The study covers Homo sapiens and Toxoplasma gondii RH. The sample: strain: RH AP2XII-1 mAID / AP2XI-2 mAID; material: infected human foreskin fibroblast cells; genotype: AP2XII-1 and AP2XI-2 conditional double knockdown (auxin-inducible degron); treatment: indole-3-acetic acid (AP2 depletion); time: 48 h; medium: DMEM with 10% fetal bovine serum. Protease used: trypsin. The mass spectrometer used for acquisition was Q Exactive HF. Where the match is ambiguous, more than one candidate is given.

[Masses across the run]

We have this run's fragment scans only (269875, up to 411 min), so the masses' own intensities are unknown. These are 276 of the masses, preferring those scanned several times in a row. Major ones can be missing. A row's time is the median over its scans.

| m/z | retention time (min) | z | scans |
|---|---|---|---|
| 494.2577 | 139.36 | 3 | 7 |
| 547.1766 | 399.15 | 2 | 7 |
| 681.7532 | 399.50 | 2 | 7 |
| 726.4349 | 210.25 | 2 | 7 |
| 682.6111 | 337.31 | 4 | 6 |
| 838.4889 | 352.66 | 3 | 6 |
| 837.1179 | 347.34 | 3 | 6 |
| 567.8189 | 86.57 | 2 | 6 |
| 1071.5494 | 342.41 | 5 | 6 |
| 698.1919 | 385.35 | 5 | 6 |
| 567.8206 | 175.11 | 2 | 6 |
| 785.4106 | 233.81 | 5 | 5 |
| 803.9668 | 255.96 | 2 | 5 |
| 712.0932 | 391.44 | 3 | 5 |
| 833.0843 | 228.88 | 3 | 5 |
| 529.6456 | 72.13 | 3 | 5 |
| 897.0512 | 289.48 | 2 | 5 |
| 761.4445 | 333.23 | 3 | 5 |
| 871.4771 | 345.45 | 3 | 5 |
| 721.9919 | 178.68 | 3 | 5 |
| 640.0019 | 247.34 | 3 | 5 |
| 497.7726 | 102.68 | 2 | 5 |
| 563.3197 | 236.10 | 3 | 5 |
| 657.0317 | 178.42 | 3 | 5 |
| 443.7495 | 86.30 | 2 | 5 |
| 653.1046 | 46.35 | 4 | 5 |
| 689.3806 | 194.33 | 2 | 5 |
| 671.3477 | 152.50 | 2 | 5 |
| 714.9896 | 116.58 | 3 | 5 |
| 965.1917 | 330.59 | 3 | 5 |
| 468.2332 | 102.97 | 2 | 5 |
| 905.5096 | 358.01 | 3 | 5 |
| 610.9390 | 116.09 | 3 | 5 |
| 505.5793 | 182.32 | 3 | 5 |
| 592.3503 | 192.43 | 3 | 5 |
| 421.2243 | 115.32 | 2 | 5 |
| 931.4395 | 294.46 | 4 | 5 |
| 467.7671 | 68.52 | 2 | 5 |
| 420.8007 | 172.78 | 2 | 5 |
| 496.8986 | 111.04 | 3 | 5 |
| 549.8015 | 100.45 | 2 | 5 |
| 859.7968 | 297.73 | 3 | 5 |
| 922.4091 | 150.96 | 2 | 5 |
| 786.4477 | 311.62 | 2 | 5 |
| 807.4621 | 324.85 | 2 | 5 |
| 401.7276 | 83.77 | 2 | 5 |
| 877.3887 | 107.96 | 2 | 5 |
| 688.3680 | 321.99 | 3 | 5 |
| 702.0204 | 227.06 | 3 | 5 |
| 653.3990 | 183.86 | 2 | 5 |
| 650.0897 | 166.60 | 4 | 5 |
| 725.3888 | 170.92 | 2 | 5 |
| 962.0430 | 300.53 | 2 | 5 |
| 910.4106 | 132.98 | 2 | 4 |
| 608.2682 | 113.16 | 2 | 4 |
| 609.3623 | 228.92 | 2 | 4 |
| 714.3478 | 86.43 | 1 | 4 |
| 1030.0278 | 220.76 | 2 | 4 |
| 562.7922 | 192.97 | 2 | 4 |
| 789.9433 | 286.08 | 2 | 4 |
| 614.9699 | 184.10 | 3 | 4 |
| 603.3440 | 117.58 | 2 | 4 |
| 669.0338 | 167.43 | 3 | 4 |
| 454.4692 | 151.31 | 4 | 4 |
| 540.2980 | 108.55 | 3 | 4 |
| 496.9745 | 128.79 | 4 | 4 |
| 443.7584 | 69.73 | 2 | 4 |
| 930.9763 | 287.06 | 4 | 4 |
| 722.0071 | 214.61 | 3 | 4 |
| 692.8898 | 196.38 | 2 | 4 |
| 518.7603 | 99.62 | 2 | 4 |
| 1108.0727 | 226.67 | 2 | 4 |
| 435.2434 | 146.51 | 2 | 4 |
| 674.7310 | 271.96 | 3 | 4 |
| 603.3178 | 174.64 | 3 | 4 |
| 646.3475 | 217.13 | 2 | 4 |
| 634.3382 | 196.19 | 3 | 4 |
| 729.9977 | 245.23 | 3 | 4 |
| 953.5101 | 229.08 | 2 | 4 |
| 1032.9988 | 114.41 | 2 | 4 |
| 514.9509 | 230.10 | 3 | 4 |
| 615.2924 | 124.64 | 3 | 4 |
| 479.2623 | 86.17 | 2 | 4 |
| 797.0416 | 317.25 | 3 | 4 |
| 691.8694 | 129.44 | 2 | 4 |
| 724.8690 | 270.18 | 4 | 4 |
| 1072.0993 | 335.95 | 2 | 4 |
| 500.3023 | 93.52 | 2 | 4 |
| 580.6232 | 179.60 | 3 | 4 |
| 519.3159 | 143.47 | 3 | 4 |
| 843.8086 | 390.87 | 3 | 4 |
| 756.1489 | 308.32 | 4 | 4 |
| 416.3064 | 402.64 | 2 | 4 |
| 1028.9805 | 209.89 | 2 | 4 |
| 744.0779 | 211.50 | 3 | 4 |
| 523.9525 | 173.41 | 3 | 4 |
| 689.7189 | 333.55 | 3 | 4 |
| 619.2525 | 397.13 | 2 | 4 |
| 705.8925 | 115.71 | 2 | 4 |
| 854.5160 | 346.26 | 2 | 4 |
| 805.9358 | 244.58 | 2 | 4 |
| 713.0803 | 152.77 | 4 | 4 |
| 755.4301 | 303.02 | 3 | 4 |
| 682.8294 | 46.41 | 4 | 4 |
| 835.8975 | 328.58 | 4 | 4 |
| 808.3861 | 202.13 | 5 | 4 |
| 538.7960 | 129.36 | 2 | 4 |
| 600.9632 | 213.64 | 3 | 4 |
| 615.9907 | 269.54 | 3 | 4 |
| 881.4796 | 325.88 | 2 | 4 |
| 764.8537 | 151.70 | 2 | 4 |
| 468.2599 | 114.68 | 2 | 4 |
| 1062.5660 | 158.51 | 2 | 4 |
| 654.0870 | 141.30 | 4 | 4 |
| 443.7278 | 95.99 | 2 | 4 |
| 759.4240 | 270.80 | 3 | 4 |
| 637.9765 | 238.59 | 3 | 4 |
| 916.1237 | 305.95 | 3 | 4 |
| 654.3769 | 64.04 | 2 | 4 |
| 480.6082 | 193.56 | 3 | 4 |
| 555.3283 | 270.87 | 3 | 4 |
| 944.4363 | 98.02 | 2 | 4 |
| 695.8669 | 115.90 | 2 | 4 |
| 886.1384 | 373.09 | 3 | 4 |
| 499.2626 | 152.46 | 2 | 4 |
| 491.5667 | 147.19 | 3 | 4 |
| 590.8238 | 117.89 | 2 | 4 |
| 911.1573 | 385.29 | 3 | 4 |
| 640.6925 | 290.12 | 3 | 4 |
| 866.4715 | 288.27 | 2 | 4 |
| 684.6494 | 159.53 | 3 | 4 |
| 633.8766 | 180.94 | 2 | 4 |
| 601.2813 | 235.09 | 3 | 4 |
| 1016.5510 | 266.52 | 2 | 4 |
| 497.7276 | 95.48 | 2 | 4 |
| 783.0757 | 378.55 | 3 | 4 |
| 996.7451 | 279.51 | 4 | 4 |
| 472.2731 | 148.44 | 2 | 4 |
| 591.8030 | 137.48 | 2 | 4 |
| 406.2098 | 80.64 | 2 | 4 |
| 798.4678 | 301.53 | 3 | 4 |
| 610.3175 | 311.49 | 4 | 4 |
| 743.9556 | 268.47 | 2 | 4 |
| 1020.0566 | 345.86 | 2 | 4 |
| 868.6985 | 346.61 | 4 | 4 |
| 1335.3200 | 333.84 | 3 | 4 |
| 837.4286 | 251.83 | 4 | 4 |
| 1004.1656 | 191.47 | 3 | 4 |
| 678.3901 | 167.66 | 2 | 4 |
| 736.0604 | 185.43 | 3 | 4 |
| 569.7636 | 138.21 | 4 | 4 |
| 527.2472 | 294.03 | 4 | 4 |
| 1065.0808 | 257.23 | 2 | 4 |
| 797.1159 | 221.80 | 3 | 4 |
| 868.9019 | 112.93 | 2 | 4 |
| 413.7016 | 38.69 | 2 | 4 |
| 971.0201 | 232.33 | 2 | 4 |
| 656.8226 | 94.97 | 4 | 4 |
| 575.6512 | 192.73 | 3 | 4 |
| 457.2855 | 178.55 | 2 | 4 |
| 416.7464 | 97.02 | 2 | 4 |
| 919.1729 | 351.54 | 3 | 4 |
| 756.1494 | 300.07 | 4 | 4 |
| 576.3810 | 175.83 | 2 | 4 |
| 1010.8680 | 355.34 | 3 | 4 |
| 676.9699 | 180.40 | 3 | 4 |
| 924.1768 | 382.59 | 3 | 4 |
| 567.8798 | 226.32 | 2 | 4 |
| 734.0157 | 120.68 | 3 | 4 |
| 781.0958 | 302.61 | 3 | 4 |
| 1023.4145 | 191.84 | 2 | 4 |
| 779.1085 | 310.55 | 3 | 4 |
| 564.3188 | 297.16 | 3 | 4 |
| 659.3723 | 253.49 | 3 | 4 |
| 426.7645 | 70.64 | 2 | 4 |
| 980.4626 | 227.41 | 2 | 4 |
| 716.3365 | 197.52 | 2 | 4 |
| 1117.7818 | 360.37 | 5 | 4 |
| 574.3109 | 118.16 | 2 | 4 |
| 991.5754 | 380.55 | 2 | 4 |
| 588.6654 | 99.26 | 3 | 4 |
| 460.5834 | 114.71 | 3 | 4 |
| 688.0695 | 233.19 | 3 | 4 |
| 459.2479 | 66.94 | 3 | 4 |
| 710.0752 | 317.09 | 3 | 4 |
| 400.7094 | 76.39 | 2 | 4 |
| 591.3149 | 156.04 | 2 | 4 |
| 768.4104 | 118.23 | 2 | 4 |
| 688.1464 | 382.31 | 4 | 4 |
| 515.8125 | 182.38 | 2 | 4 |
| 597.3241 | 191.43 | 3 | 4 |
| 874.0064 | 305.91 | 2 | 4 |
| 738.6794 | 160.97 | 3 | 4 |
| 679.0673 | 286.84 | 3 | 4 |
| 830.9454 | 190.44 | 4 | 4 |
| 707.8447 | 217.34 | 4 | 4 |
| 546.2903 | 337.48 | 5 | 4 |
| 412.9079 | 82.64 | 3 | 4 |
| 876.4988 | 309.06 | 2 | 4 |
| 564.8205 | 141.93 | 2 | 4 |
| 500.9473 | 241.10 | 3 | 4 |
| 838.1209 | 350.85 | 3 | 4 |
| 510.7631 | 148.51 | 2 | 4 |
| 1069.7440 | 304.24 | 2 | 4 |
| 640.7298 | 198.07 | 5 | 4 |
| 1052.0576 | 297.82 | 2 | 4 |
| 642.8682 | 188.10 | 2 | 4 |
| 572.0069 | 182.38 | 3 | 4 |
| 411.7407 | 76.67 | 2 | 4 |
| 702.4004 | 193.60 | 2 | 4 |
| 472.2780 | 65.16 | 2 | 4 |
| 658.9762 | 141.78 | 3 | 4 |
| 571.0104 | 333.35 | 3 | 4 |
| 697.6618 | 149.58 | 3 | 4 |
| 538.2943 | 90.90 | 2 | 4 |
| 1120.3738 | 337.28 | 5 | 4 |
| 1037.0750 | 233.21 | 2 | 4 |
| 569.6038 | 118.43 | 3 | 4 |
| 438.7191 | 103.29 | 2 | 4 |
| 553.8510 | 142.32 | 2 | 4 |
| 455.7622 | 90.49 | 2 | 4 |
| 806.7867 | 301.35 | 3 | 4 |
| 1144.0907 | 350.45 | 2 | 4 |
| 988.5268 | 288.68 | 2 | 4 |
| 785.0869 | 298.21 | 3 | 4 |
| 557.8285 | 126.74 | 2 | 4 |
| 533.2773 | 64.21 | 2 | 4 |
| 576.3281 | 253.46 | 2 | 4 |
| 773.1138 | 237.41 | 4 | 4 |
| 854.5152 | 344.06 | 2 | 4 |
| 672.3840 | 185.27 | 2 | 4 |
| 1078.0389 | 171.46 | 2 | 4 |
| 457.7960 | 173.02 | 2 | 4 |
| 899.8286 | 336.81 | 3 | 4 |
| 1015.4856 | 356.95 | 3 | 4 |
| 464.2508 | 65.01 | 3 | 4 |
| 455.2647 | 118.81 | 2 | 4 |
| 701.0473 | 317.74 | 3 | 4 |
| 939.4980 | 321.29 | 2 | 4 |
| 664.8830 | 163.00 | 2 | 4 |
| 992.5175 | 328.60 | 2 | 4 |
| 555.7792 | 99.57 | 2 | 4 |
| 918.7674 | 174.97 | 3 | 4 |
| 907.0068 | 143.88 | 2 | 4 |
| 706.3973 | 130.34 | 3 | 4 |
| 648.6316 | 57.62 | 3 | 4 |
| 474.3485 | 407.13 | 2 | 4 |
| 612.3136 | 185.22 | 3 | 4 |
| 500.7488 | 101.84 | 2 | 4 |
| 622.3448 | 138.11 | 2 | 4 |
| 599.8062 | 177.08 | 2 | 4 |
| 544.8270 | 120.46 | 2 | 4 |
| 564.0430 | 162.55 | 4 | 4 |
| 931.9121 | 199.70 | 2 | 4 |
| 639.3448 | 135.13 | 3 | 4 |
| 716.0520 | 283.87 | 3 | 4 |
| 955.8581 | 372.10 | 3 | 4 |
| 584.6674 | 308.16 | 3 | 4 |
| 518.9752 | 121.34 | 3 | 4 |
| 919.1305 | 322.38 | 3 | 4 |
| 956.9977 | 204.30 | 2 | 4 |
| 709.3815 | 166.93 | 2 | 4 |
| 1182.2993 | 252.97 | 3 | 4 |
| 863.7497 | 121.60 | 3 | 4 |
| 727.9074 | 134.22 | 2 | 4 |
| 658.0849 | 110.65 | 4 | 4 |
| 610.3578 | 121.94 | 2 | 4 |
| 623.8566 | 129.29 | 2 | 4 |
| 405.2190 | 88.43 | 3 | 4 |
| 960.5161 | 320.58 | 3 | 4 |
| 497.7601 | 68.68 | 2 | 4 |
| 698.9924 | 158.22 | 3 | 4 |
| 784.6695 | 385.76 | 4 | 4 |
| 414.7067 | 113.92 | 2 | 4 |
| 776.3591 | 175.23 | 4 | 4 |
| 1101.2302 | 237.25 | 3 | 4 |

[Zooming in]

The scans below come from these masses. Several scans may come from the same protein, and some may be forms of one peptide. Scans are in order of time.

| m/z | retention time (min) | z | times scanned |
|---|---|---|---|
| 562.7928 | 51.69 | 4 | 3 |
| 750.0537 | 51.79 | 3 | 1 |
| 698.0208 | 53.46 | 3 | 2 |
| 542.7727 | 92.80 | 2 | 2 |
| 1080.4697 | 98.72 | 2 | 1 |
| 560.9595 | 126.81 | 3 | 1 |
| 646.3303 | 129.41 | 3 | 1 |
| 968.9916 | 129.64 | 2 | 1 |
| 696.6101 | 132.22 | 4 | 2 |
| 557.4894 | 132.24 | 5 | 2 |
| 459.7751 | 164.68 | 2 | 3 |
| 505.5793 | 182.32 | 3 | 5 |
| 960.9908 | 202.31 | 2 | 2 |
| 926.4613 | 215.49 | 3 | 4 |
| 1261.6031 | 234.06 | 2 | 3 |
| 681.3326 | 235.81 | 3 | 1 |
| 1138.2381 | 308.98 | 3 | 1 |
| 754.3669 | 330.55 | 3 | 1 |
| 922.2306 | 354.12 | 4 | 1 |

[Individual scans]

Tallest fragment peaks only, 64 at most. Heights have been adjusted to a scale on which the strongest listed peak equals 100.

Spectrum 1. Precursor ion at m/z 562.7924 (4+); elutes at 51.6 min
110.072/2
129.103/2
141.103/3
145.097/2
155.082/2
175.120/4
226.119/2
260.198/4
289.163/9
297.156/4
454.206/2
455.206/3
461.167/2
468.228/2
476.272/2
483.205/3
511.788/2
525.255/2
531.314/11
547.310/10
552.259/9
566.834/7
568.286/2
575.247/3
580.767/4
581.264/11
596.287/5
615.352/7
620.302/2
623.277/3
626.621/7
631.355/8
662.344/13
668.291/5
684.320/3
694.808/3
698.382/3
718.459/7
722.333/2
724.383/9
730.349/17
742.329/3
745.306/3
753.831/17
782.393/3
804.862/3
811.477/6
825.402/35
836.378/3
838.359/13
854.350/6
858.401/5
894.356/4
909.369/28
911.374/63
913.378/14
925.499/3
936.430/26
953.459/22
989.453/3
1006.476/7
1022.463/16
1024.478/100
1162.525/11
First choice: RGVTGGSDAGEEAPQTPRPPLR - probable
Protein: Rhoptry protein 8 (ROP8, A0A0B5KXC2, Toxoplasma gondii)
Peak annotations:
* 175.12 = y(1)
* 531.31 = y(9)++
* 566.83 = y(10)++
* 631.36 = y(11)++
* 724.38 = y(13)++
* 730.35 = b(8)
* 858.40 = b(10)

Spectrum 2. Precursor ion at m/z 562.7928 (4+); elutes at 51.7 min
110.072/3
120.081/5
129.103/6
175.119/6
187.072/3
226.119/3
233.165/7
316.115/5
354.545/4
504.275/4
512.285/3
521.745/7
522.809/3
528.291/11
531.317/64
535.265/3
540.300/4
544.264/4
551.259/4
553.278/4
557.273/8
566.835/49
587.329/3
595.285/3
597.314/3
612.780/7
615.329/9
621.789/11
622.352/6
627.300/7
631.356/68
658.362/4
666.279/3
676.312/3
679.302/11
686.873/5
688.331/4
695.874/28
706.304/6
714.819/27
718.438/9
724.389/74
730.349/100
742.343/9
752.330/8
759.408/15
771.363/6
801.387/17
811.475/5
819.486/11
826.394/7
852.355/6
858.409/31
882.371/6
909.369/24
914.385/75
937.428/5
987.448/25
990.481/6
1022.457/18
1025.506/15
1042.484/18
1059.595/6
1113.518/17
The same precursor as scan 1 and at about the same time. The peaks in common include scan 1's b(8), b(10), y(1), y(9)++, y(10)++, y(11)++ and y(13)++.
First choice: RGVTGGSDAGEEAPQTPRPPLR - probable
Protein: Rhoptry protein 8 (ROP8, A0A0B5KXC2, Toxoplasma gondii)
Peak annotations:
* 175.12 = y(1)
* 531.32 = y(9)++
* 354.55 = y(9)+++
* 566.84 = y(10)++
* 631.36 = y(11)++
* 695.87 = y(12)++
* 724.39 = y(13)++
* 528.29 = b(6)
* 615.33 = b(7)
* 730.35 = b(8)
* 801.39 = b(9)
* 858.41 = b(10)
* 987.45 = b(11)
* 718.44 = y(6)-NH3
* 819.49 = y(7)-NH3
* 622.35 = y(11)-H2O++
* 686.87 = y(12)-H2O++
* 597.31 = b(7)-H2O
* 587.33 = a(7)
* 187.07 = internal DA
* 226.12 = internal PQ
* 316.12 = internal GEE

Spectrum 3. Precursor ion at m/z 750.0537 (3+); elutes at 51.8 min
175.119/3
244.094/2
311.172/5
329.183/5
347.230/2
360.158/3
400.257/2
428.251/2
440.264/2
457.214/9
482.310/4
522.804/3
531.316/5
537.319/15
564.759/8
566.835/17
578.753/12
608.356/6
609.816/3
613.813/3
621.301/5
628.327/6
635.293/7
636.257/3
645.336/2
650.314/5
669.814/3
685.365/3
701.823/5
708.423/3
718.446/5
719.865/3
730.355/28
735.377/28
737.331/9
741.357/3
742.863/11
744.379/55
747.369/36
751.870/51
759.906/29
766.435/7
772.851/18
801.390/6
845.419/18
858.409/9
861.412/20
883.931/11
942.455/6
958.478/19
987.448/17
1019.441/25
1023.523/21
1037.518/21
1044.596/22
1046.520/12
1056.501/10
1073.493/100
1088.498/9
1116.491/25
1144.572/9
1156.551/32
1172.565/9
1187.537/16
The same neutral mass as scan 1, in a different charge state and at about the same time. The peaks in common include that scan's b(8), b(10), y(1), y(9)++ and y(10)++.
First choice: RGVTGGSDAGEEAPQTPRPPLR - probable
Protein: Rhoptry protein 8 (ROP8, A0A0B5KXC2, Toxoplasma gondii)
Peak annotations:
* 175.12 = y(1)
* 482.31 = y(4)
* 531.32 = y(9)++
* 566.84 = y(10)++
* 759.91 = y(14)++
* 1046.52 = y(21)++
* 730.36 = b(8)
* 801.39 = b(9)
* 858.41 = b(10)
* 987.45 = b(11)
* 1116.49 = b(12)
* 1187.54 = b(13)
* 883.93 = b(18)++
* 1037.52 = b(21)++
* 718.45 = y(6)-NH3
* 1044.60 = y(9)-NH3
* 522.80 = y(9)-NH3++
* 1088.50 = a(12)
* 744.38 = precursor-NH3+++
* 244.09 = internal DAG

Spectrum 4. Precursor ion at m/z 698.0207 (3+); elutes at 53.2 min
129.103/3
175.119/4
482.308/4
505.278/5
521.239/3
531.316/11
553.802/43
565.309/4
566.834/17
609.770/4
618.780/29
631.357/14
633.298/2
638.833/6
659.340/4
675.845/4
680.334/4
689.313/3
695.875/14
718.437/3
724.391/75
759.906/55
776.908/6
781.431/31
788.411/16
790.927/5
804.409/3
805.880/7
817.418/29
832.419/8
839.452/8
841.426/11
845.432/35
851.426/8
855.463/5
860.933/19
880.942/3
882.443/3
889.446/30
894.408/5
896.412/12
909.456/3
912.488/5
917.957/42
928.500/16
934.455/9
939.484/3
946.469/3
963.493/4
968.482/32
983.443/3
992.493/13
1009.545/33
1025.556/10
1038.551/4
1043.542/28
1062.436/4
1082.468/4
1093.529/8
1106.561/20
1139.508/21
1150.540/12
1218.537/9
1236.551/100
Compared with scan 3, the neutral mass is about 156.10 Da lighter. Recurring here: scan 3's y(1), y(4), y(9)++, y(10)++ and y(14)++. Moved by the same mass, divided by the ion's charge: that scan's b(18)++ to 805.88 (b(17)++ here), y(21)++ to 968.48 (y(19)++ here).
First choice: GVTGGSDAGEEAPQTPRPPLR - secure
Protein: Rhoptry protein 8 (ROP8, A0A0B5KXC2, Toxoplasma gondii)
Peak annotations:
* 175.12 = y(1)
* 482.31 = y(4)
* 531.32 = y(9)++
* 566.83 = y(10)++
* 631.36 = y(11)++
* 695.88 = y(12)++
* 724.39 = y(13)++
* 759.91 = y(14)++
* 817.42 = y(15)++
* 860.93 = y(16)++
* 889.45 = y(17)++
* 917.96 = y(18)++
* 968.48 = y(19)++
* 805.88 = b(17)++
* 718.44 = y(6)-NH3
* 880.94 = y(17)-NH3++
* 894.41 = b(19)-NH3++
* 129.10 = a(2)

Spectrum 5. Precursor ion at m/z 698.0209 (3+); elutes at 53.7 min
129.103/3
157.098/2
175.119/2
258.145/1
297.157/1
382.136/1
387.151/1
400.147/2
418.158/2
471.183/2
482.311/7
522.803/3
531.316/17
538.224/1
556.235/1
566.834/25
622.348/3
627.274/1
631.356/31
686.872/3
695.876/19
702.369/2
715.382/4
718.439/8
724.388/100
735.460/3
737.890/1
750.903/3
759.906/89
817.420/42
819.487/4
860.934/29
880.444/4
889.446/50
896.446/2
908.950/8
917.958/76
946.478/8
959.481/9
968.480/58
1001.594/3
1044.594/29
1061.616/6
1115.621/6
The same precursor as scan 4. Shared peaks include scan 4's y(12)++, y(13)++, y(14)++, y(15)++, y(16)++, y(17)++, y(18)++ and y(19)++.
First choice: GVTGGSDAGEEAPQTPRPPLR - secure
Protein: Rhoptry protein 8 (ROP8, A0A0B5KXC2, Toxoplasma gondii)
Peak annotations:
* 175.12 = y(1)
* 482.31 = y(4)
* 735.46 = y(6)
* 1061.62 = y(9)
* 531.32 = y(9)++
* 566.83 = y(10)++
* 631.36 = y(11)++
* 695.88 = y(12)++
* 724.39 = y(13)++
* 759.91 = y(14)++
* 817.42 = y(15)++
* 860.93 = y(16)++
* 889.45 = y(17)++
* 917.96 = y(18)++
* 968.48 = y(19)++
* 157.10 = b(2)
* 258.15 = b(3)
* 718.44 = y(6)-NH3
* 819.49 = y(7)-NH3
* 1044.59 = y(9)-NH3
* 522.80 = y(9)-NH3++
* 622.35 = y(11)-H2O++
* 686.87 = y(12)-H2O++
* 715.38 = y(13)-H2O++
* 750.90 = y(14)-H2O++
* 880.44 = y(17)-H2O++
* 908.95 = y(18)-H2O++
* 297.16 = b(4)-H2O
* 556.24 = b(7)-H2O
* 627.27 = b(8)-H2O
* 129.10 = a(2)
* 387.15 = internal AGEE

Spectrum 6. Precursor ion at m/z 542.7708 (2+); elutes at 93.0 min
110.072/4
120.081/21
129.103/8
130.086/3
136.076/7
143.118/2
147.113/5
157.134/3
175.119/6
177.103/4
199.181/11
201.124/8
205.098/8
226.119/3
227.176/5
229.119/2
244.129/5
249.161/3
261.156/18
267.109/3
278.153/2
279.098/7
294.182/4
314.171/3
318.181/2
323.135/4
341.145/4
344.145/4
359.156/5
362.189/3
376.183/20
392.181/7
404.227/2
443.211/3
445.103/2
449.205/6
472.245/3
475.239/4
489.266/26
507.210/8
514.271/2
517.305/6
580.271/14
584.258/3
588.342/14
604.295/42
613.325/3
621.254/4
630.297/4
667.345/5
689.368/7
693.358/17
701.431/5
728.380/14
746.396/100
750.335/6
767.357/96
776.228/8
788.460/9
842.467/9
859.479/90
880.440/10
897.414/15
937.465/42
First choice: FGIYDIDNK - secure
Protein: Copine-1 (CPNE1, Q99829, Homo sapiens)
Peak annotations:
* 147.11 = y(1)
* 261.16 = y(2)
* 376.18 = y(3)
* 489.27 = y(4)
* 604.30 = y(5)
* 767.36 = y(6)
* 880.44 = y(7)
* 937.47 = y(8)
* 205.10 = b(2)
* 318.18 = b(3)
* 129.10 = y(1)-H2O
* 130.09 = y(1)-NH3
* 244.13 = y(2)-NH3
* 359.16 = y(3)-NH3
* 472.25 = y(4)-NH3
* 750.34 = y(6)-NH3
* 177.10 = a(2)
* 201.12 = internal DI-CO
* 229.12 = internal DI
* 279.10 = internal YD
* 344.15 = internal DID
* 392.18 = internal IYD
* 449.21 = internal GIYD
* 507.21 = internal YDID
* 120.08 = Imm-F
* 136.08 = Imm-Y

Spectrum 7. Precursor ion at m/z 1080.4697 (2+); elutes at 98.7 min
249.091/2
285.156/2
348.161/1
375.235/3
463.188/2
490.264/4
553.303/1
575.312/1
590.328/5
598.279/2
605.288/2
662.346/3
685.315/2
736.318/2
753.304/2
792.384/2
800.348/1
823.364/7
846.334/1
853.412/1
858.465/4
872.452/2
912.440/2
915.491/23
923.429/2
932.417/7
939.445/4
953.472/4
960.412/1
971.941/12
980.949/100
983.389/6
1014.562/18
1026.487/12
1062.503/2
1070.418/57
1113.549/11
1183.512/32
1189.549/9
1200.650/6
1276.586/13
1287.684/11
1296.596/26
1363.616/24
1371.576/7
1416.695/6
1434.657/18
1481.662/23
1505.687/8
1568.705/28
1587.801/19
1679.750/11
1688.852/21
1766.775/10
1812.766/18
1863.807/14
First choice: M(ox)TVDESGQLISC(cam)SMDDTVR - secure
Protein: WD repeat-containing protein 1 (WDR1, O75083, Homo sapiens)
Peak annotations:
* 375.24 = y(3)
* 490.26 = y(4)
* 605.29 = y(5)
* 736.32 = y(6)
* 823.36 = y(7)
* 983.39 = y(8)
* 1070.42 = y(9)
* 1183.51 = y(10)
* 1296.60 = y(11)
* 1481.66 = y(13)
* 1568.71 = y(14)
* 1812.77 = y(16)
* 249.09 = b(2)
* 348.16 = b(3)
* 463.19 = b(4)
* 1679.75 = y(15)-H2O
* 800.35 = b(8)-CH4SO
* 846.33 = b(8)-H2O
* 960.41 = b(9)-NH3
* 1113.55 = b(11)-CH4SO

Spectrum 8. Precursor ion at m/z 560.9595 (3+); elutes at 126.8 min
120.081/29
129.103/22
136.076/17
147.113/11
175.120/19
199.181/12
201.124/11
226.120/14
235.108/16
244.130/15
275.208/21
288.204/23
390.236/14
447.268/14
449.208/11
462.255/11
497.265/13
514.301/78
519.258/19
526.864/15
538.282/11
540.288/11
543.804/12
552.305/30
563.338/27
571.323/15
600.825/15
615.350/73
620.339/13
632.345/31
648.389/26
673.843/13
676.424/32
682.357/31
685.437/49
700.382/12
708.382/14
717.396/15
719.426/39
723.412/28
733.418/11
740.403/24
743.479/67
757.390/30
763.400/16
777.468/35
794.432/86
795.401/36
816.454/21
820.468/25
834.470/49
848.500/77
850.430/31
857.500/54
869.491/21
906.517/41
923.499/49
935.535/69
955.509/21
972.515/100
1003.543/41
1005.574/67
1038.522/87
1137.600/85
First choice: FGIYDIDNKTPELR - secure
Protein: Copine-1 (CPNE1, Q99829, Homo sapiens)
Peak annotations:
* 175.12 = y(1)
* 288.20 = y(2)
* 514.30 = y(4)
* 615.35 = y(5)
* 857.50 = y(7)
* 972.52 = y(8)
* 600.83 = y(10)++
* 682.36 = y(11)++
* 673.84 = y(11)-NH3++
* 449.21 = internal GIYD
* 120.08 = Imm-F
* 136.08 = Imm-Y

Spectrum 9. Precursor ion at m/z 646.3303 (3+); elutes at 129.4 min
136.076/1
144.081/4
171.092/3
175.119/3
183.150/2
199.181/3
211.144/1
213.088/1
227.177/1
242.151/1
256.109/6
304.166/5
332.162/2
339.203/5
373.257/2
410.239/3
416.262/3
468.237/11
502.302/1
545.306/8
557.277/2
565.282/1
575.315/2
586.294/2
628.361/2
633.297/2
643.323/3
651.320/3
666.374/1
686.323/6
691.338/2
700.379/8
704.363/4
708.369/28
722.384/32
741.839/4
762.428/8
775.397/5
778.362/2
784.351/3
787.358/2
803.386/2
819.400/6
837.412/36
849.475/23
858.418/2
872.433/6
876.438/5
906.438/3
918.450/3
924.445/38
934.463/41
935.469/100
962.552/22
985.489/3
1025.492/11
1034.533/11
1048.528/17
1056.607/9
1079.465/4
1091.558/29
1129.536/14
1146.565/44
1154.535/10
First choice: LLPLQAM(ox)ETSEYEQLR - secure
Protein: a variant or close relative of Rhoptry protein 8 (ROP8, A0A0B5KXC2, Toxoplasma gondii)
Peak annotations:
* 175.12 = y(1)
* 416.26 = y(3)
* 545.31 = y(4)
* 708.37 = y(5)
* 837.41 = y(6)
* 924.45 = y(7)
* 1025.49 = y(8)
* 1154.54 = y(9)
* 227.18 = b(2)
* 691.34 = y(5)-NH3
* 819.40 = y(6)-H2O
* 906.44 = y(7)-H2O
* 741.84 = y(12)-H2O++
* 199.18 = a(2)
* 339.20 = internal PLQ
* 410.24 = internal PLQA
* 557.28 = internal PLQAM(ox)
* 686.32 = internal PLQAM(ox)E
* 136.08 = Imm-Y

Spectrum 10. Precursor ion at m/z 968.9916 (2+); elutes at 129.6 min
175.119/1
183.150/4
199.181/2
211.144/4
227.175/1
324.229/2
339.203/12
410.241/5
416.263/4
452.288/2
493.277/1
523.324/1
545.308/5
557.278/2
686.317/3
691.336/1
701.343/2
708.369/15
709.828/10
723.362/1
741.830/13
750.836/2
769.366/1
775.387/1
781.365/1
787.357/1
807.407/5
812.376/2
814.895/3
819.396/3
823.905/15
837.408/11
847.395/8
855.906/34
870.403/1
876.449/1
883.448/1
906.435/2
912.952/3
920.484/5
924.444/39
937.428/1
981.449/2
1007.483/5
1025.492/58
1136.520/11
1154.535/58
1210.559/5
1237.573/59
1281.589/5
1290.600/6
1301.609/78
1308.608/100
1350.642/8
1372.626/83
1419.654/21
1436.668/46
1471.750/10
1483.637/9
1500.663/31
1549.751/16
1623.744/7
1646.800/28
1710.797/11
Same neutral mass as scan 9, in a different charge state and at about the same time. Shared peaks include that scan's y(1), y(3), y(4), y(5), y(6), y(7), y(8) and y(9).
First choice: LLPLQAM(ox)ETSEYEQLR - secure
Protein: a variant or close relative of Rhoptry protein 8 (ROP8, A0A0B5KXC2, Toxoplasma gondii)
Peak annotations:
* 175.12 = y(1)
* 416.26 = y(3)
* 545.31 = y(4)
* 708.37 = y(5)
* 837.41 = y(6)
* 924.44 = y(7)
* 1025.49 = y(8)
* 1154.54 = y(9)
* 1500.66 = y(12)
* 750.84 = y(12)++
* 1710.80 = y(14)
* 855.91 = y(14)++
* 227.18 = b(2)
* 324.23 = b(3)
* 691.34 = y(5)-NH3
* 819.40 = y(6)-H2O
* 906.44 = y(7)-H2O
* 1007.48 = y(8)-H2O
* 1136.52 = y(9)-H2O
* 1237.57 = y(10)-CH4SO
* 1308.61 = y(11)-CH4SO
* 1436.67 = y(12)-CH4SO
* 1483.64 = y(12)-NH3
* 741.83 = y(12)-H2O++
* 1549.75 = y(13)-CH4SO
* 1646.80 = y(14)-CH4SO
* 823.91 = y(14)-CH4SO++
* 847.40 = y(14)-NH3++
* 199.18 = a(2)
* 183.15 = internal LP-CO
* 211.14 = internal LP
* 339.20 = internal PLQ
* 410.24 = internal PLQA
* 452.29 = internal LPLQ
* 557.28 = internal PLQAM(ox)
* 686.32 = internal PLQAM(ox)E

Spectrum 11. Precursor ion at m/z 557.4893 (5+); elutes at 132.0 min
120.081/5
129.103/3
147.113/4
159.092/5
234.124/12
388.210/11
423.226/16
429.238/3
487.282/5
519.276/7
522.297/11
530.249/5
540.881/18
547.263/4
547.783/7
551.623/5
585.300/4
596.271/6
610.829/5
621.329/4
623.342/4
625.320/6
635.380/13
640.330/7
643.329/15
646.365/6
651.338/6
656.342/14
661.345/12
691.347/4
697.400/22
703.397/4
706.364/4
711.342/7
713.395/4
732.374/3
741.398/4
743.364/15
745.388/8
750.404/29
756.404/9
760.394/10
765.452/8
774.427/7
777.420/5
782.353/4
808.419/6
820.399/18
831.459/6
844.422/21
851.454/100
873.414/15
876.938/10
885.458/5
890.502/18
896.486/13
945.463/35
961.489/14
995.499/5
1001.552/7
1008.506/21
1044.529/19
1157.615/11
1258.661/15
First choice: LHHVSSLAWLDEHTLVTTSHDASVK - secure
Protein: WD repeat-containing protein 1 (WDR1, O75083, Homo sapiens)
Peak annotations:
* 147.11 = y(1)
* 519.28 = y(5)
* 656.34 = y(6)
* 743.36 = y(7)
* 844.42 = y(8)
* 945.46 = y(9)
* 1044.53 = y(10)
* 1157.62 = y(11)
* 1258.66 = y(12)
* 820.40 = y(15)++
* 547.26 = y(15)+++
* 876.94 = y(16)++
* 388.21 = b(3)
* 487.28 = b(4)
* 661.35 = b(6)
* 774.43 = b(7)
* 129.10 = y(1)-H2O
* 643.33 = b(6)-H2O
* 756.40 = b(7)-H2O
* 621.33 = b(11)-H2O++
* 961.49 = b(17)-H2O++
* 159.09 = Imm-W
Probable second peptide in the scan: NFTDIVFEK (2+, m/z 556.79): y(3) 423.23, y(5) 635.38, y(6) 750.40, y(7) 851.45

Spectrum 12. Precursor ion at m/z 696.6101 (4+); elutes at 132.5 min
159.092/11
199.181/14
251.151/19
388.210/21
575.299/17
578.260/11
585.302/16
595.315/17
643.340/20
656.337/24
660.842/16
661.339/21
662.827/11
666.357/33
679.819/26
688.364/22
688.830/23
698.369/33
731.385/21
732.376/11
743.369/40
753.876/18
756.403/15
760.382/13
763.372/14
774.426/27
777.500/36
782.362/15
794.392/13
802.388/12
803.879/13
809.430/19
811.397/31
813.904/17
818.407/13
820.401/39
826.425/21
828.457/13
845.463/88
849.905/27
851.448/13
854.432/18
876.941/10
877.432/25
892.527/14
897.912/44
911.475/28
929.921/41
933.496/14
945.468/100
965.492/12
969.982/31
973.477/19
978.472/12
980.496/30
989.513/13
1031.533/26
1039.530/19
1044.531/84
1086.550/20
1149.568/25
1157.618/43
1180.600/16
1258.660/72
The same neutral mass as scan 11, at another charge. Shared peaks include that scan's y(6), y(7), y(9), y(10), y(11), y(12), y(15)++ and y(16)++.
First choice: LHHVSSLAWLDEHTLVTTSHDASVK - secure
Protein: WD repeat-containing protein 1 (WDR1, O75083, Homo sapiens)
Peak annotations:
* 656.34 = y(6)
* 743.37 = y(7)
* 945.47 = y(9)
* 1044.53 = y(10)
* 1157.62 = y(11)
* 1258.66 = y(12)
* 698.37 = y(13)++
* 820.40 = y(15)++
* 876.94 = y(16)++
* 969.98 = y(17)++
* 251.15 = b(2)
* 388.21 = b(3)
* 661.34 = b(6)
* 774.43 = b(7)
* 845.46 = b(8)
* 1031.53 = b(9)
* 763.37 = b(13)++
* 813.90 = b(14)++
* 753.88 = y(14)-H2O++
* 811.40 = y(15)-H2O++
* 643.34 = b(6)-H2O
* 159.09 = Imm-W

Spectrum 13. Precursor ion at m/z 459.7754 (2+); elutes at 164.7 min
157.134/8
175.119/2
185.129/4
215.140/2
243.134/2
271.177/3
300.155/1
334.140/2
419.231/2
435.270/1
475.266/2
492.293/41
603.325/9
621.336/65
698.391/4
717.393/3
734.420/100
First choice: ALLEGFLR - secure
Protein: a variant or close relative of Rhoptry protein 8 (ROP8, A0A0B5KXC2, Toxoplasma gondii)
Peak annotations:
* 175.12 = y(1)
* 435.27 = y(3)
* 492.29 = y(4)
* 621.34 = y(5)
* 734.42 = y(6)
* 185.13 = b(2)
* 271.18 = y(2)-NH3
* 475.27 = y(4)-NH3
* 603.33 = y(5)-H2O
* 717.39 = y(6)-NH3
* 157.13 = a(2)
* 215.14 = internal LE-CO
* 243.13 = internal LE
* 300.16 = internal LEG
* 334.14 = internal EGF

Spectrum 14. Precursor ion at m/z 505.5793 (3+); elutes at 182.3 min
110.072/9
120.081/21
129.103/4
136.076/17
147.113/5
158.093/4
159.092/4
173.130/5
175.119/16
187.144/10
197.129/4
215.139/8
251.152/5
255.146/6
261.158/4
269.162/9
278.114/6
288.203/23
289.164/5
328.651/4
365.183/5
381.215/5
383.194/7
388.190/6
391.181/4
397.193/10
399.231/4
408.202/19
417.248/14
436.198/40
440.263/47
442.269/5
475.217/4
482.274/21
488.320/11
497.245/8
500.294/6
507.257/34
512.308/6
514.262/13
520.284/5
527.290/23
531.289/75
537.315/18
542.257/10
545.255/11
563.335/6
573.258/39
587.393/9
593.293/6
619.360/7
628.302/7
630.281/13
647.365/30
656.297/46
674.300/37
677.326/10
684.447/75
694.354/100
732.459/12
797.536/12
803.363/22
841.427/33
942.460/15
First choice: TKGPGDRETDGEPR - probable
Protein: DEP domain-containing protein (BN1205_028540, A0A0F7V8F0, Toxoplasma gondii)
Peak annotations:
* 175.12 = y(1)
* 573.26 = y(5)
* 674.30 = y(6)
* 803.36 = y(7)
* 841.43 = b(8)
* 942.46 = b(9)
* 158.09 = y(1)-NH3
* 255.15 = y(2)-NH3
* 656.30 = y(6)-H2O
* 328.65 = y(6)-H2O++
* 269.16 = b(3)-H2O
* 694.35 = b(7)-H2O

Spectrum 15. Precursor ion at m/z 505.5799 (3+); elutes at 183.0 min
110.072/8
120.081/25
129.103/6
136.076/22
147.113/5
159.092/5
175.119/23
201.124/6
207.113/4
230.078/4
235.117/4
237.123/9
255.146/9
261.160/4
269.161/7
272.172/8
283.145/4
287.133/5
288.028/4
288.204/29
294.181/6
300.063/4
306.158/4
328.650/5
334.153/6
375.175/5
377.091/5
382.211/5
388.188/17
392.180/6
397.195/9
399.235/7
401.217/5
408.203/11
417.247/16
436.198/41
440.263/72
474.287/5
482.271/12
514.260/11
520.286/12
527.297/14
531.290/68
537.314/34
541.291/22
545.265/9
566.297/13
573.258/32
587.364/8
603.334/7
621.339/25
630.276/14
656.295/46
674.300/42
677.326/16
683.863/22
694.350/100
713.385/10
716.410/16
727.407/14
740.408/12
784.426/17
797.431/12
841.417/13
The same precursor as scan 14. Shared peaks include that scan's b(8), y(1), y(5) and y(6).
First choice: TKGPGDRETDGEPR - probable
Protein: DEP domain-containing protein (BN1205_028540, A0A0F7V8F0, Toxoplasma gondii)
Peak annotations:
* 175.12 = y(1)
* 272.17 = y(2)
* 401.22 = y(3)
* 573.26 = y(5)
* 287.13 = y(5)++
* 674.30 = y(6)
* 841.42 = b(8)
* 255.15 = y(2)-NH3
* 656.30 = y(6)-H2O
* 328.65 = y(6)-H2O++
* 269.16 = b(3)-H2O
* 694.35 = b(7)-H2O

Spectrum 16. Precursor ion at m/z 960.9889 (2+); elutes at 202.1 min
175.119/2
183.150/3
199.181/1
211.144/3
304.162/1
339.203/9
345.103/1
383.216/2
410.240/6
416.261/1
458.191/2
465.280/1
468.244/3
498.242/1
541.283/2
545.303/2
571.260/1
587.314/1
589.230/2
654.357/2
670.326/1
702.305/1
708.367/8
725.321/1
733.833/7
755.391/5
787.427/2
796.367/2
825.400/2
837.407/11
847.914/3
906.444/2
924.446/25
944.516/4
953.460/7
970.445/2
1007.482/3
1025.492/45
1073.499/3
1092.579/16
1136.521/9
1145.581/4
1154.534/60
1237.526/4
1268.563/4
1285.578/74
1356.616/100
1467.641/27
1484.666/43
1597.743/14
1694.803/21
Compared with scan 10, the neutral mass is about 16.01 Da lighter. The peaks in common include that scan's y(1), y(3), y(4), y(5), y(6), y(7), y(8) and y(9). Shifted by that mass, divided by the ion's charge: that scan's y(12) to 1484.67, y(14) to 1694.80, y(14)++ to 847.91.
First choice: LLPLQAMETSEYEQLR - secure
Protein: a variant or close relative of Rhoptry protein 8 (ROP8, A0A0B5KXC2, Toxoplasma gondii)
Peak annotations:
* 175.12 = y(1)
* 416.26 = y(3)
* 545.30 = y(4)
* 708.37 = y(5)
* 837.41 = y(6)
* 924.45 = y(7)
* 1025.49 = y(8)
* 1154.53 = y(9)
* 1285.58 = y(10)
* 1356.62 = y(11)
* 1484.67 = y(12)
* 1597.74 = y(13)
* 1694.80 = y(14)
* 847.91 = y(14)++
* 906.44 = y(7)-H2O
* 1007.48 = y(8)-H2O
* 1136.52 = y(9)-H2O
* 1268.56 = y(10)-NH3
* 1467.64 = y(12)-NH3
* 733.83 = y(12)-H2O++
* 199.18 = a(2)
* 183.15 = internal LP-CO
* 211.14 = internal LP
* 339.20 = internal PLQ
* 410.24 = internal PLQA
* 541.28 = internal PLQAM
* 670.33 = internal PLQAME

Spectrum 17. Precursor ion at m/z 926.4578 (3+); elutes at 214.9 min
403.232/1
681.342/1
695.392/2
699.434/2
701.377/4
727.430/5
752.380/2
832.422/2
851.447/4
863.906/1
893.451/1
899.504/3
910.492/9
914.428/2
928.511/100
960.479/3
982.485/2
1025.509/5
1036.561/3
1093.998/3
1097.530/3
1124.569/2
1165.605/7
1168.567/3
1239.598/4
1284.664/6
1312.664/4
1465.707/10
First choice: VRQPVFPPDEFPEDVDTNPIYFR - probable
Protein: Rhoptry protein 8 (ROP8, A0A0B5KXC2, Toxoplasma gondii)
Peak annotations:
* 695.39 = y(5)
* 910.49 = y(7)
* 1025.51 = y(8)
* 1124.57 = y(9)
* 1239.60 = y(10)
* 1465.71 = y(12)
* 727.43 = b(6)
* 1036.56 = b(9)
* 1165.61 = b(10)
* 1312.66 = b(11)
* 893.45 = y(7)-NH3
* 699.43 = a(6)

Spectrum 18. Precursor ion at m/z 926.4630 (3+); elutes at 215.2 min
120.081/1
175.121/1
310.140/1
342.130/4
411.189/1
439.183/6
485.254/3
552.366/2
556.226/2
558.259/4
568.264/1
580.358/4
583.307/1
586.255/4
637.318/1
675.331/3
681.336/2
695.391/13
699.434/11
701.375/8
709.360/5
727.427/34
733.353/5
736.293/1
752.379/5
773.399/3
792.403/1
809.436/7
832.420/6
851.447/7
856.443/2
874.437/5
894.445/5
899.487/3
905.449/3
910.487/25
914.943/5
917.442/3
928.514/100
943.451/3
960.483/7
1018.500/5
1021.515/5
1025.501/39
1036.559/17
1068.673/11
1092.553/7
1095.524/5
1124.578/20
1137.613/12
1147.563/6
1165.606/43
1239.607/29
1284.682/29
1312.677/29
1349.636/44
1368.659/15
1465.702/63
Same precursor as scan 17 and at about the same time. Recurring here: that scan's b(10), b(11), y(5), y(7), y(8), y(9), y(10) and y(12).
First choice: VRQPVFPPDEFPEDVDTNPIYFR - secure
Protein: Rhoptry protein 8 (ROP8, A0A0B5KXC2, Toxoplasma gondii)
Peak annotations:
* 175.12 = y(1)
* 485.25 = y(3)
* 695.39 = y(5)
* 809.44 = y(6)
* 910.49 = y(7)
* 1025.50 = y(8)
* 1124.58 = y(9)
* 1239.61 = y(10)
* 1368.66 = y(11)
* 1465.70 = y(12)
* 733.35 = y(12)++
* 580.36 = b(5)
* 727.43 = b(6)
* 1036.56 = b(9)
* 1165.61 = b(10)
* 583.31 = b(10)++
* 1312.68 = b(11)
* 792.40 = y(6)-NH3
* 552.37 = a(5)
* 699.43 = a(6)
* 1137.61 = a(10)
* 1284.68 = a(11)
* 310.14 = internal PPD
* 342.13 = internal PDE
* 439.18 = internal PPDE
* 556.23 = internal PEDVD
* 586.26 = internal PPDEF
* 120.08 = Imm-F

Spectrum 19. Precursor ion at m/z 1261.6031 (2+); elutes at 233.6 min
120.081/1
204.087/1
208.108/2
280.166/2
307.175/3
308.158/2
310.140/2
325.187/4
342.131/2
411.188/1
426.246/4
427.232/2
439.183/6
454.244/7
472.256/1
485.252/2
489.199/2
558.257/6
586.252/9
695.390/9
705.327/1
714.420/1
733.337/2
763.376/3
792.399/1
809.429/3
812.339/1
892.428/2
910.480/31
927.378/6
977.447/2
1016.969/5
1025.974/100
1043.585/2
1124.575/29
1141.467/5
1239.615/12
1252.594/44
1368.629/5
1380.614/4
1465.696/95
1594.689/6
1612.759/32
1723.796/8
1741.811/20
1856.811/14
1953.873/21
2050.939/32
Against scan 17, the neutral mass is about 255.16 Da lighter. The peaks in common include scan 17's y(5), y(7), y(9), y(10) and y(12).
First choice: QPVFPPDEFPEDVDTNPIYFR - secure
Protein: Rhoptry protein 8 (ROP8, A0A0B5KXC2, Toxoplasma gondii)
Peak annotations:
* 485.25 = y(3)
* 695.39 = y(5)
* 809.43 = y(6)
* 910.48 = y(7)
* 1124.58 = y(9)
* 1239.62 = y(10)
* 1368.63 = y(11)
* 1465.70 = y(12)
* 1612.76 = y(13)
* 1741.81 = y(14)
* 1953.87 = y(16)
* 977.45 = y(16)++
* 2050.94 = y(17)
* 1025.97 = y(17)++
* 325.19 = b(3)
* 472.26 = b(4)
* 792.40 = y(6)-NH3
* 1723.80 = y(14)-H2O
* 1016.97 = y(17)-H2O++
* 208.11 = b(2)-H2O
* 307.18 = b(3)-H2O
* 308.16 = b(3)-NH3
* 454.24 = b(4)-H2O
* 763.38 = b(7)-H2O
* 892.43 = b(8)-H2O
* 1380.61 = b(12)-H2O
* 1594.69 = b(14)-H2O
* 1252.59 = precursor-H2O++
* 310.14 = internal PPD
* 342.13 = internal PDE
* 439.18 = internal PPDE
* 489.20 = internal PDEF
* 586.25 = internal PPDEF
* 120.08 = Imm-F

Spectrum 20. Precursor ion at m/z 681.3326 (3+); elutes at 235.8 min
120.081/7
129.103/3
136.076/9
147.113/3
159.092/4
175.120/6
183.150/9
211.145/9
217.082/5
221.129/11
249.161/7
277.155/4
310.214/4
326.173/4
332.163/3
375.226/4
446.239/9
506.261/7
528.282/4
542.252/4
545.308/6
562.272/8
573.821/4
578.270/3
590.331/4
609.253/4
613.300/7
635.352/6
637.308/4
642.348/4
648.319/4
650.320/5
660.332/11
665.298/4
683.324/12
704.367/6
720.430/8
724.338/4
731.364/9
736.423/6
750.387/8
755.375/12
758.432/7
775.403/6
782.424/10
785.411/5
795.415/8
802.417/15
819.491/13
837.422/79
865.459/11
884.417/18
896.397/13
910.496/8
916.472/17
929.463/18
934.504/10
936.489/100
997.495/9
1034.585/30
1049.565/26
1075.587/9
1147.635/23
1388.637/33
First choice: YLYTLFDELEAAHEEAK - probable
Protein: DEP domain-containing protein (BN1205_028540, A0A0F7V8F0, Toxoplasma gondii)
Peak annotations:
* 147.11 = y(1)
* 613.30 = y(5)
* 755.38 = y(7)
* 884.42 = y(8)
* 997.50 = y(9)
* 1388.64 = y(12)
* 277.16 = b(2)
* 129.10 = y(1)-H2O
* 249.16 = a(2)
* 120.08 = Imm-F
* 136.08 = Imm-Y

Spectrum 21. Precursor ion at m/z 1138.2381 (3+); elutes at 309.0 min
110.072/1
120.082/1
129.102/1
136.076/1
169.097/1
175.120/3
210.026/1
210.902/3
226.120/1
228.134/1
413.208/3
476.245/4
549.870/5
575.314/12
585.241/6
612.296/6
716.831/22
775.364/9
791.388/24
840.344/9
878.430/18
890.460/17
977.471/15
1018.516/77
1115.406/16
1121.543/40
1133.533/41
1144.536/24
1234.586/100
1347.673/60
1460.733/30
First choice: FAAQAAHQGTASQYFM(ox)LLLLTDGAVTDVEATR - probable
Protein: Copine-1 (CPNE1, Q99829, Homo sapiens)
Peak annotations:
* 175.12 = y(1)
* 476.25 = y(4)
* 575.31 = y(5)
* 791.39 = y(7)
* 890.46 = y(8)
* 1018.52 = y(10)
* 1133.53 = y(11)
* 1234.59 = y(12)
* 1347.67 = y(13)
* 413.21 = b(8)++
* 716.83 = b(14)++
* 228.13 = internal GAV
* 110.07 = Imm-H
* 120.08 = Imm-F
* 136.08 = Imm-Y

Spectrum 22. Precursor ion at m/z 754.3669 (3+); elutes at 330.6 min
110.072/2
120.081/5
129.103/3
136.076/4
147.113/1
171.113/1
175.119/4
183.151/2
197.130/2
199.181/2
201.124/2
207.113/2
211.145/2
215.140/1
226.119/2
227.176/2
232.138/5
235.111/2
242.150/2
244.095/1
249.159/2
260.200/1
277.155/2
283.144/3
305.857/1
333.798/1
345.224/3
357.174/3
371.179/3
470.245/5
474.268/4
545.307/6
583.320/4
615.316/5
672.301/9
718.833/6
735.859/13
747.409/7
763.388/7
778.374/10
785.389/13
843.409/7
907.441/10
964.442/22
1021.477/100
First choice: SDPLC(cam)VLLQDVGGGSW(diox)AELGR - probable
Protein: Copine-1 (CPNE1, Q99829, Homo sapiens)
Peak annotations:
* 175.12 = y(1)
* 232.14 = y(2)
* 345.22 = y(3)
* 474.27 = y(4)
* 545.31 = y(5)
* 763.39 = y(6)
* 907.44 = y(8)
* 964.44 = y(9)
* 1021.48 = y(10)
* 672.30 = b(6)
* 785.39 = b(7)
* 171.11 = internal LG
* 183.15 = internal PL-CO
* 199.18 = internal LL-CO
* 211.15 = internal PL
* 227.18 = internal LL
* 242.15 = internal LQ
* 244.10 = internal QD
* 357.17 = internal LQD
* 470.25 = internal PLC(cam)V

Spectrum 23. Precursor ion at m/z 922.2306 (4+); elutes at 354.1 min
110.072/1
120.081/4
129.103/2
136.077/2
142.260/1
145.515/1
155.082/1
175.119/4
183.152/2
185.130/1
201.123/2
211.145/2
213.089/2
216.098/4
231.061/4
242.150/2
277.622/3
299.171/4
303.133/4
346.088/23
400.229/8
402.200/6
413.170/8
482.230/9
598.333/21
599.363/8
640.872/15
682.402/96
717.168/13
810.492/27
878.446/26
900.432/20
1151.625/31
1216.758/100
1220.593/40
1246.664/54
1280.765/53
First choice: DDDFLGGAEC(cam)SLGQIVSSQVLTLPLM(ox)LKPGKPAGR - uncertain
Protein: Copine-1 (CPNE1, Q99829, Homo sapiens), if the peptide is right
Peak annotations:
* 175.12 = y(1)
* 400.23 = y(4)
* 682.40 = y(7)
* 810.49 = y(8)
* 1280.77 = y(12)
* 640.87 = y(12)++
* 231.06 = b(2)
* 346.09 = b(3)
* 1216.76 = y(12)-CH4SO
* 299.17 = internal LGQ
* 303.13 = internal SSQ
* 402.20 = internal VSSQ
* 599.36 = internal PLM(ox)LK
* 120.08 = Imm-F

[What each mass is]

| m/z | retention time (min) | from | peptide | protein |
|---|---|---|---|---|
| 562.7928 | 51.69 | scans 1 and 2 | RGVTGGSDAGEEAPQTPRPPLR | ROP8 |
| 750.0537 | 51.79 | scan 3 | RGVTGGSDAGEEAPQTPRPPLR | ROP8 |
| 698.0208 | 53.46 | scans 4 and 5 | GVTGGSDAGEEAPQTPRPPLR | ROP8 |
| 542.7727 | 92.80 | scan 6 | FGIYDIDNK | CPNE1 |
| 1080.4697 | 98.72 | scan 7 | M(ox)TVDESGQLISC(cam)SMDDTVR | WDR1 |
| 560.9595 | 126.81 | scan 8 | FGIYDIDNKTPELR | CPNE1 |
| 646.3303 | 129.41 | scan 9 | LLPLQAM(ox)ETSEYEQLR | a variant or close relative of ROP8 |
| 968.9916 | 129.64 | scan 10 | LLPLQAM(ox)ETSEYEQLR | a variant or close relative of ROP8 |
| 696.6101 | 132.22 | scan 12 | LHHVSSLAWLDEHTLVTTSHDASVK | WDR1 |
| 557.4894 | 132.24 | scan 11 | LHHVSSLAWLDEHTLVTTSHDASVK | WDR1 |
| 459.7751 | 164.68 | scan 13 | ALLEGFLR | a variant or close relative of ROP8 |
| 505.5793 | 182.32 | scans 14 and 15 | TKGPGDRETDGEPR | DEP domain-containing protein (A0A0F7V8F0) |
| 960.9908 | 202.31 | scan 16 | LLPLQAMETSEYEQLR | a variant or close relative of ROP8 |
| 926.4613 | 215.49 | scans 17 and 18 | VRQPVFPPDEFPEDVDTNPIYFR | ROP8 |
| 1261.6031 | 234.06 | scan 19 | QPVFPPDEFPEDVDTNPIYFR | ROP8 |
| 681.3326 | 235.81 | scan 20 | YLYTLFDELEAAHEEAK | DEP domain-containing protein (A0A0F7V8F0) |
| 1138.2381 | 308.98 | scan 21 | FAAQAAHQGTASQYFM(ox)LLLLTDGAVTDVEATR | CPNE1 |
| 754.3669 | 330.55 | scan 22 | SDPLC(cam)VLLQDVGGGSW(diox)AELGR | CPNE1 |
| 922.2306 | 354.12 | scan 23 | DDDFLGGAEC(cam)SLGQIVSSQVLTLPLM(ox)LKPGKPAGR (uncertain) | CPNE1, if the peptide is right |

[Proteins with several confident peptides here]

- Scans 1, 2, 3, 4, 5, 9, 10, 13, 16, 17, 18 and 19: 6 peptides of Rhoptry protein 8 (ROP8, A0A0B5KXC2, Toxoplasma gondii) or of its close relatives.
- Scans 6, 8, 21 and 22: 4 peptides of Copine-1 (CPNE1, Q99829, Homo sapiens). These scans cover residues 26-46, 76-89 and 401-432 of its 537 residues. Scan 23 may belong here too.
- Scans 7, 11 and 12: 2 peptides of WD repeat-containing protein 1 (WDR1, O75083, Homo sapiens). These scans cover residues 371-389 and 576-600 of its 606 residues.
- Scans 14, 15 and 20: 2 peptides of DEP domain-containing protein (BN1205_028540, A0A0F7V8F0, Toxoplasma gondii). These scans cover residues 247-260 and 637-653 of its 1345 residues.